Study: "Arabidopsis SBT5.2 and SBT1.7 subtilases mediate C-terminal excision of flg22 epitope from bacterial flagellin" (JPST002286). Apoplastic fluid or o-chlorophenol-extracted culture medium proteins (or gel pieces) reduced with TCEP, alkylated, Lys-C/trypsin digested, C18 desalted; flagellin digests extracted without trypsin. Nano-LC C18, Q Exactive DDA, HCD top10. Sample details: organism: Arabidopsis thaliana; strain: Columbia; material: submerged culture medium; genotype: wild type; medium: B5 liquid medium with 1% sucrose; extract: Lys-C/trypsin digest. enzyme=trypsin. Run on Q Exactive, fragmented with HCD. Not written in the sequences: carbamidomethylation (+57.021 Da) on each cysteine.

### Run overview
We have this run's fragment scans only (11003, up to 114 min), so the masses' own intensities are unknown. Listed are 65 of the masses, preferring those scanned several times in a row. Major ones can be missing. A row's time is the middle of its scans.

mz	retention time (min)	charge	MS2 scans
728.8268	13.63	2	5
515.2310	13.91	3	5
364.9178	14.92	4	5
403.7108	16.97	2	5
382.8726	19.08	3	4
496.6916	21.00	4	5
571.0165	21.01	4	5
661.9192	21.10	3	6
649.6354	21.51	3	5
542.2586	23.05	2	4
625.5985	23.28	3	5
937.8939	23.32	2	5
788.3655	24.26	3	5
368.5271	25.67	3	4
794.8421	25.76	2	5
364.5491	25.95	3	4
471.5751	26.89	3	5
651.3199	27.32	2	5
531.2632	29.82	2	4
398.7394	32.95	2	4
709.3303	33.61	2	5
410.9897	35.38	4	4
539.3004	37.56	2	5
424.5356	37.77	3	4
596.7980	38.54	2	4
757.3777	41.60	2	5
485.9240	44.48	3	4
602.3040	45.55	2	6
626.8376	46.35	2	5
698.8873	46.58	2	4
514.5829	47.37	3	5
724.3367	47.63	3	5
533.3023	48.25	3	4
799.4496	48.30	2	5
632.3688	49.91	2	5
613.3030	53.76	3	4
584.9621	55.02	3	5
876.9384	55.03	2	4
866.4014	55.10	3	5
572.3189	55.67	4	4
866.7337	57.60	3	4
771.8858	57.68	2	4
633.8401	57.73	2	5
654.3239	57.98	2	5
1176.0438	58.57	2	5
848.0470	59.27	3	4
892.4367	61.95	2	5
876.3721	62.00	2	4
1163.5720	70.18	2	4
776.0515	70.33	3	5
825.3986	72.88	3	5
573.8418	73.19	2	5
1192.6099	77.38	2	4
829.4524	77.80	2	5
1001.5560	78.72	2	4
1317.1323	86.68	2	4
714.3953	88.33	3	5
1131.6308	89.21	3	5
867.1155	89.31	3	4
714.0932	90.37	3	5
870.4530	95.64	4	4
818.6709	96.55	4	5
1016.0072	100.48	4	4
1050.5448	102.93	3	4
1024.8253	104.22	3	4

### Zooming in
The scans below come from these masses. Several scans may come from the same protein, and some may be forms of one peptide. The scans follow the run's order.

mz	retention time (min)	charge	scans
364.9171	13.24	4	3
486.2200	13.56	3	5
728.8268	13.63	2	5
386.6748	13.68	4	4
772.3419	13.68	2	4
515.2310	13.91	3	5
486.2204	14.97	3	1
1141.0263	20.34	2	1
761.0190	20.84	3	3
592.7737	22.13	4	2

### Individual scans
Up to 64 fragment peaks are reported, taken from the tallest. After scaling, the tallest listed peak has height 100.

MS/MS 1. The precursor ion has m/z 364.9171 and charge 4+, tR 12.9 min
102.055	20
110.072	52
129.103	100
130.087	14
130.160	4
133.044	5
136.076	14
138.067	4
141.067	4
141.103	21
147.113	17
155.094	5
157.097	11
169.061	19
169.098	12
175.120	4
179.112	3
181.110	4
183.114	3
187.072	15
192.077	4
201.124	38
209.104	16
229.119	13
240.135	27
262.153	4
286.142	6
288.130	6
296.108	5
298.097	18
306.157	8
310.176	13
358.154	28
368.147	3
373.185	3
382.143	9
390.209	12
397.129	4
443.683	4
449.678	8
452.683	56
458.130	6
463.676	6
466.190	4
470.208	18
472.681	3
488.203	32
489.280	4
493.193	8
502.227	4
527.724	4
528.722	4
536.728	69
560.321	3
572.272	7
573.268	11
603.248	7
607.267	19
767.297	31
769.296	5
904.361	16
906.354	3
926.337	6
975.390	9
Peaks accounted for: 147.113 (y1); 310.176 (y2); 470.208 (y3); 607.267 (y4); 767.297 (y5); 904.361 (y6); 452.683 (y6++); 975.390 (y7); 488.203 (y7++); 536.728 (y8++); 358.154 (y8+++); 229.119 (b2); 286.142 (b3); 129.103 (y1-H2O); 130.087 (y1-NH3); 201.124 (a2); 141.103 (int PA-CO); 157.097 (int GV); 169.061 (int EG-H2O); 169.098 (int PA); 181.110 (int AH-CO); 187.072 (int EG); 209.104 (int AH); 298.097 (int HC); 306.157 (int PAH); 458.130 (int CHC); 466.190 (int PAHC); 603.248 (int PAHCH); 102.055 (imm. E); 110.072 (imm. H); 133.044 (imm. C(cam)); 136.076 (imm. Y)
Ranking: {"VEGVPAHCHCYK": "99%"}

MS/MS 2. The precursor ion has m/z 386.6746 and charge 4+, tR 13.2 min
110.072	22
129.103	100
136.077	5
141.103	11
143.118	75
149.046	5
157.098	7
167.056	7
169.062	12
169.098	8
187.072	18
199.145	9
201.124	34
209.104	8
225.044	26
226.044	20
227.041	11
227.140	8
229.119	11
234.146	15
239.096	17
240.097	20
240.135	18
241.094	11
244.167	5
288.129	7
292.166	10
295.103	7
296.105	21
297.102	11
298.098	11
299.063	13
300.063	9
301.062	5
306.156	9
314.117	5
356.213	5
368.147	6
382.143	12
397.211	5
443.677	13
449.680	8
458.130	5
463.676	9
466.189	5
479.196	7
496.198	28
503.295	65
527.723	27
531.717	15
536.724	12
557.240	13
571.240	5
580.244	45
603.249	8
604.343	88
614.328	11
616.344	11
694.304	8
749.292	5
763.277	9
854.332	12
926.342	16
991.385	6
Compared with scan 1, the neutral mass is about 87.03 Da heavier. The peaks in common include scan 1's b2. Moved by the same mass: that scan's y1 to 234.146 (y2 here), y2 to 397.211 (y3 here), y3 to 557.240 (y4 here), y4 to 694.304 (y5 here), y5 to 854.332 (y6 here).
Peaks accounted for: 234.146 (y2); 397.211 (y3); 557.240 (y4); 694.304 (y5); 854.332 (y6); 991.385 (y7); 496.198 (y7++); 531.717 (y8++); 580.244 (y9++); 229.119 (b2); 571.240 (y9-H2O++); 201.124 (a2); 306.156 (int PAH); 458.130 (int CHC); 466.189 (int PAHC); 603.249 (int PAHCH); 763.277 (int PAHCHC); 110.072 (imm. H); 136.077 (imm. Y)
Ranking: {"VEGVPAHCHCYKS": "99%"}

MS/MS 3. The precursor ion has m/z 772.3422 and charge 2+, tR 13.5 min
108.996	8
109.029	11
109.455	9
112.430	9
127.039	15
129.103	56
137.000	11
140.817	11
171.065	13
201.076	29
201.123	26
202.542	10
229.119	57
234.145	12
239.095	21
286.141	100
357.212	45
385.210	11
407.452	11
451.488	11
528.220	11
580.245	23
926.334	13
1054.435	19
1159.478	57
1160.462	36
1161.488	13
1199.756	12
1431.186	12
Same neutral mass as scan 2, in a different charge state and at about the same time. Recurring here: that scan's b2, y2 and y9++.
Peaks accounted for: 234.145 (y2); 1159.478 (y9); 580.245 (y9++); 229.119 (b2); 286.141 (b3); 385.210 (b4); 201.123 (a2); 357.212 (a4)
Ranking: {"VEGVPAHCHCYKS": "90%"}

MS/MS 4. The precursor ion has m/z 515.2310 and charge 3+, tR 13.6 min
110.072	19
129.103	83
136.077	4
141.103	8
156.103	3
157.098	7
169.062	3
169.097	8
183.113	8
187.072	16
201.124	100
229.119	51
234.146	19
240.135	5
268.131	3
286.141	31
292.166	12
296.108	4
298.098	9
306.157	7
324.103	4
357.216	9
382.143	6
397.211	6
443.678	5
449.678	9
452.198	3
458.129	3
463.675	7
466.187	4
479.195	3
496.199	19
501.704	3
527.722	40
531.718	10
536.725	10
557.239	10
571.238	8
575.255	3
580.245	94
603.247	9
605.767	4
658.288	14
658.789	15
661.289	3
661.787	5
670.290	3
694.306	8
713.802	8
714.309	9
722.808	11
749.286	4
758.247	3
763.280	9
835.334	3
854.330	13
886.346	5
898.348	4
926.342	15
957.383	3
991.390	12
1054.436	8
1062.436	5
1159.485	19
Same neutral mass as scan 3, in a different charge state and at about the same time. The peaks in common include scan 3's b2, b3, y2, y9 and y9++.
Peaks accounted for: 234.146 (y2); 397.211 (y3); 557.239 (y4); 694.306 (y5); 854.330 (y6); 991.390 (y7); 496.199 (y7++); 1062.436 (y8); 531.718 (y8++); 1159.485 (y9); 580.245 (y9++); 658.288 (y11++); 722.808 (y12++); 229.119 (b2); 286.141 (b3); 571.238 (y9-H2O++); 713.802 (y12-H2O++); 268.131 (b3-H2O); 201.124 (a2); 129.103 (int GV-CO); 141.103 (int PA-CO); 157.098 (int GV); 169.062 (int EG-H2O); 169.097 (int PA); 187.072 (int EG); 292.166 (int YK); 296.108 (int CY-CO); 298.098 (int HC); 306.157 (int PAH); 324.103 (int CY); 452.198 (int CYK); 458.129 (int CHC); 466.187 (int PAHC); 603.247 (int PAHCH); 763.280 (int PAHCHC); 110.072 (imm. H); 136.077 (imm. Y); 658.789 (y11++ iso1); 714.309 (y12-H2O++ iso1)
Ranking: {"VEGVPAHCHCYKS": "99%"}

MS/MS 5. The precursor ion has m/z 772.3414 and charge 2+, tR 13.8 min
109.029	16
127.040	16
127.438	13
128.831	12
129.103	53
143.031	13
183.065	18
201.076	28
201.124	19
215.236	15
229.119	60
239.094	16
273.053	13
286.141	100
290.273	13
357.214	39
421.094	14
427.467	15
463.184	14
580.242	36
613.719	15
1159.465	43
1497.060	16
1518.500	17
Same precursor as scan 3 and at about the same time. Shared peaks include that scan's b2, b3, y9 and y9++.
Peaks accounted for: 1159.465 (y9); 580.242 (y9++); 229.119 (b2); 286.141 (b3); 201.124 (a2)
Ranking: {"VEGVPAHCHCYKS": "90%"}

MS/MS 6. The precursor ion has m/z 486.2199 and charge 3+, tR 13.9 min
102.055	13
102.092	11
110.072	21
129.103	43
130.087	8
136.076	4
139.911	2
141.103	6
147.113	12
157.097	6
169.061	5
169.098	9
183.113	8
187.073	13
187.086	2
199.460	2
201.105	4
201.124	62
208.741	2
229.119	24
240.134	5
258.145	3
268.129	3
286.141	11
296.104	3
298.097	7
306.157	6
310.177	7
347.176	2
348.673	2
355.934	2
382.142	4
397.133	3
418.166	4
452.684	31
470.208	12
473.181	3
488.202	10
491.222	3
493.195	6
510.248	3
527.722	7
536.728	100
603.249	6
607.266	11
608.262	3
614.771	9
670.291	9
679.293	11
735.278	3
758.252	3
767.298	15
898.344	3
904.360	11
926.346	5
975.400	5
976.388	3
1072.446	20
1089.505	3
The same neutral mass as scan 1, in a different charge state. The peaks in common include that scan's y3, y4, y5, y6, y6++, y7, y7++ and y8++.
Peaks accounted for: 147.113 (y1); 310.177 (y2); 470.208 (y3); 607.266 (y4); 767.298 (y5); 904.360 (y6); 452.684 (y6++); 975.400 (y7); 488.202 (y7++); 1072.446 (y8); 536.728 (y8++); 614.771 (y10++); 679.293 (y11++); 229.119 (b2); 286.141 (b3); 129.103 (y1-H2O); 130.087 (y1-NH3); 670.291 (y11-H2O++); 268.129 (b3-H2O); 201.124 (a2); 258.145 (a3); 141.103 (int PA-CO); 157.097 (int GV); 169.061 (int EG-H2O); 169.098 (int PA); 187.073 (int EG); 298.097 (int HC); 306.157 (int PAH); 603.249 (int PAHCH); 102.055 (imm. E); 110.072 (imm. H); 136.076 (imm. Y)
Ranking: {"VEGVPAHCHCYK": "99%"}

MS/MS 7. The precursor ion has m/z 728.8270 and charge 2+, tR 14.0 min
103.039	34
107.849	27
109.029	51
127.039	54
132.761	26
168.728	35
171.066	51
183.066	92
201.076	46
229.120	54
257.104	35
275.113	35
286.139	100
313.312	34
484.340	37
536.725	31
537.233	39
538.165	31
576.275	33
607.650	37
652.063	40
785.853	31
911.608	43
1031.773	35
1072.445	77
Same neutral mass as scan 1, at another charge. Recurring here: scan 1's b2, b3 and y8++.
Peaks accounted for: 1072.445 (y8); 536.725 (y8++); 229.120 (b2); 286.139 (b3)
Ranking: {"VEGVPAHCHCYK": "90%"}

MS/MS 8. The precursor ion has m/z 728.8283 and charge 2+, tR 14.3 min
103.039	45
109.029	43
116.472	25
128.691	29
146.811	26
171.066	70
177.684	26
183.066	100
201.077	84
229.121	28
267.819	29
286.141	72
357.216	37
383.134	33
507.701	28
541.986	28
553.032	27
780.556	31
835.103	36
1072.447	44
The same precursor as scan 7 and at about the same time. Shared peaks include that scan's b2, b3 and y8.
Peaks accounted for: 1072.447 (y8); 229.121 (b2); 286.141 (b3)
Ranking: {"VEGVPAHCHCYK": "90%"}

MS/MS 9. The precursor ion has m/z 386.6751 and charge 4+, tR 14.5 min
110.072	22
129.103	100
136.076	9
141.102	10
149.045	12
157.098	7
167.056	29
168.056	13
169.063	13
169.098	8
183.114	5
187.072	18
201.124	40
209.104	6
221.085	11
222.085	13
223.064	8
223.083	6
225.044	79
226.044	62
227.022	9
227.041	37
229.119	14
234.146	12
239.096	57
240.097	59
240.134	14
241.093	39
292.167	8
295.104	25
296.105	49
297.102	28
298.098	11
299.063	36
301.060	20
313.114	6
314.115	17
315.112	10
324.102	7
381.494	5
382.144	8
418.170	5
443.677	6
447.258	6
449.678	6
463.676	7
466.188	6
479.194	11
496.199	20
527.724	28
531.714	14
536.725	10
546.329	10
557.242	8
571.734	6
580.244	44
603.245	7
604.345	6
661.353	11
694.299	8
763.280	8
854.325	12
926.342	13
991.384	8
Same neutral mass as scan 4, in a different charge state. The peaks in common include that scan's y2, y4, y5, y6, y7, y7++, y8++ and y9++.
Peaks accounted for: 234.146 (y2); 557.242 (y4); 694.299 (y5); 854.325 (y6); 991.384 (y7); 496.199 (y7++); 531.714 (y8++); 580.244 (y9++); 229.119 (b2); 571.734 (y9-NH3++); 201.124 (a2); 110.072 (imm. H); 136.076 (imm. Y)
Ranking: {"VEGVPAHCHCYKS": "99%"}

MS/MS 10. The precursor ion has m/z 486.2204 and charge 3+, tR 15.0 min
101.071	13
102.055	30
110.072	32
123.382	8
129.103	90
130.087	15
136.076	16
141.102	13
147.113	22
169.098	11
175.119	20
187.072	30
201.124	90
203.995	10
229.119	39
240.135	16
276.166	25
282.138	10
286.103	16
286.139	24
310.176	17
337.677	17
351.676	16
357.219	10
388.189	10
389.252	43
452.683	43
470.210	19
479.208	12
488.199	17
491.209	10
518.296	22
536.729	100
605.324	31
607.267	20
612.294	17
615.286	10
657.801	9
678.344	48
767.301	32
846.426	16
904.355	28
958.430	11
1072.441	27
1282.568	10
The same neutral mass as scan 1, at another charge, but 2 min later. The peaks in common include scan 1's y2, y3, y4, y5, y6, y6++, y7++ and y8++.
Peaks accounted for: 147.113 (y1); 310.176 (y2); 470.210 (y3); 607.267 (y4); 767.301 (y5); 904.355 (y6); 452.683 (y6++); 488.199 (y7++); 1072.441 (y8); 536.729 (y8++); 229.119 (b2); 286.139 (b3); 129.103 (y1-H2O); 130.087 (y1-NH3); 201.124 (a2); 141.102 (int PA-CO); 169.098 (int PA); 187.072 (int EG); 102.055 (imm. E); 110.072 (imm. H); 136.076 (imm. Y)
Ranking: {"VEGVPAHCHCYK": "99%"}

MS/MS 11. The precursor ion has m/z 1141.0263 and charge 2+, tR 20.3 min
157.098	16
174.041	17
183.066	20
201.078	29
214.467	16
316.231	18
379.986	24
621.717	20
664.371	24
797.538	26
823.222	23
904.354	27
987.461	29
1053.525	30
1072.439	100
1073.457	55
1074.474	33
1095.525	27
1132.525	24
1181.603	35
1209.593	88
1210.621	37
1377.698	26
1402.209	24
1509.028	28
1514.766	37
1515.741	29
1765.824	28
Against scan 10, this peptide measures about 824.40 Da heavier. Recurring here: scan 10's y6 and y8. Shifted by that mass: that scan's b2 to 1053.525 (b10 here).
Peaks accounted for: 904.354 (y6); 1072.439 (y8); 1053.525 (b10); 1209.593 (b12); 1377.698 (b14); 1514.766 (b15); 157.098 (a2); 1181.603 (a12); 1132.525 (prec-NH3++)
Ranking: {"SPPVCAGRVEGVPAHCHCYK": "60%"}

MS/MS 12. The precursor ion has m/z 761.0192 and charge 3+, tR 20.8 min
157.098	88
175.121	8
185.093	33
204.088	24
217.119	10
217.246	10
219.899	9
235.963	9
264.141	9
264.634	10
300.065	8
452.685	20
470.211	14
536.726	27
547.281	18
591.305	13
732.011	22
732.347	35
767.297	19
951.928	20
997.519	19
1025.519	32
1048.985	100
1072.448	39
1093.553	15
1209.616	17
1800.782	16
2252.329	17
Compared with scan 10, this peptide measures about 824.40 Da heavier. Recurring here: scan 10's y3, y5, y6++, y8 and y8++.
Peaks accounted for: 470.211 (y3); 767.297 (y5); 452.685 (y6++); 1072.448 (y8); 536.726 (y8++); 1048.985 (y18++); 732.011 (y19+++); 185.093 (b2); 1209.616 (b12); 157.098 (a2); 732.347 (y19+++ iso1)
Ranking: {"SPPVCAGRVEGVPAHCHCYK": "90%"}

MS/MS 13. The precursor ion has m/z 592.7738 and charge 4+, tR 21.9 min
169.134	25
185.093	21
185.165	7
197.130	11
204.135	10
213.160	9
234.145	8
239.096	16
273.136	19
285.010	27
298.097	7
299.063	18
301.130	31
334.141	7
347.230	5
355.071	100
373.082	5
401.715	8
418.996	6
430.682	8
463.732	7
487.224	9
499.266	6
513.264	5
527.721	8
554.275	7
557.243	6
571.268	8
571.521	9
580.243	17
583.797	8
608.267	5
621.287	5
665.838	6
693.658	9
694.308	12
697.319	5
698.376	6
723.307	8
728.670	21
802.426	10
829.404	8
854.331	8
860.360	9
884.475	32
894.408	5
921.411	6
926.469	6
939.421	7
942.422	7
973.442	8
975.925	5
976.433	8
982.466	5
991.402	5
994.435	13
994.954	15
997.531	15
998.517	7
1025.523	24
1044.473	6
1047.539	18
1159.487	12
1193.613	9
Against scan 12, the neutral mass is about 87.03 Da heavier. Recurring here: that scan's b2. Moved by the same mass, divided by the ion's charge: scan 12's y3 to 557.243 (y4 here), y5 to 854.331 (y6 here), y8 to 1159.487 (y9 here), y8++ to 580.243 (y9++ here).
Peaks accounted for: 234.145 (y2); 557.243 (y4); 694.308 (y5); 854.331 (y6); 991.402 (y7); 1159.487 (y9); 580.243 (y9++); 994.435 (y17++); 728.670 (y19+++); 185.093 (b2)
Ranking: {"SPPVCAGRVEGVPAHCHCYKS": "90%"}
Apparently also in the isolation window: HYSVSTYTVK (2+, m/z 592.80): 301.130 (b2); 347.230 (y3); 698.376 (y6); 884.475 (y8); 939.421 (b8); 1047.539 (y9)

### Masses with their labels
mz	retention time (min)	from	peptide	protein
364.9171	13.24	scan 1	VEGVPAHCHCYK	At3g59930 (or a close relative)
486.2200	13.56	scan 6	VEGVPAHCHCYK	At3g59930 (or a close relative)
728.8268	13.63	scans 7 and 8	VEGVPAHCHCYK	At3g59930 (or a close relative)
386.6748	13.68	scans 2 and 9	VEGVPAHCHCYKS	At3g59930 (or a close relative)
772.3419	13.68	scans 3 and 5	VEGVPAHCHCYKS	At3g59930 (or a close relative)
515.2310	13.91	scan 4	VEGVPAHCHCYKS	At3g59930 (or a close relative)
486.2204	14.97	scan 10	VEGVPAHCHCYK	At3g59930 (or a close relative)
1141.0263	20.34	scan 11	SPPVCAGRVEGVPAHCHCYK (uncertain)	At3g59930 (or a close relative), if the peptide is right
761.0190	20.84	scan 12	SPPVCAGRVEGVPAHCHCYK	At3g59930 (or a close relative)
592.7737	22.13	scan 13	SPPVCAGRVEGVPAHCHCYKS	At3g59930 (or a close relative)

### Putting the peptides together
- Scans 1, 2, 3, 4, 5, 6, 7, 8, 9, 10, 12 and 13: 4 peptides of Defensin-like protein 206 (At3g59930, Q94JR6, Arabidopsis thaliana). These scans cover residues 60-80 of its 80 residues. Each could also come from a close relative. Scan 11 may belong here too.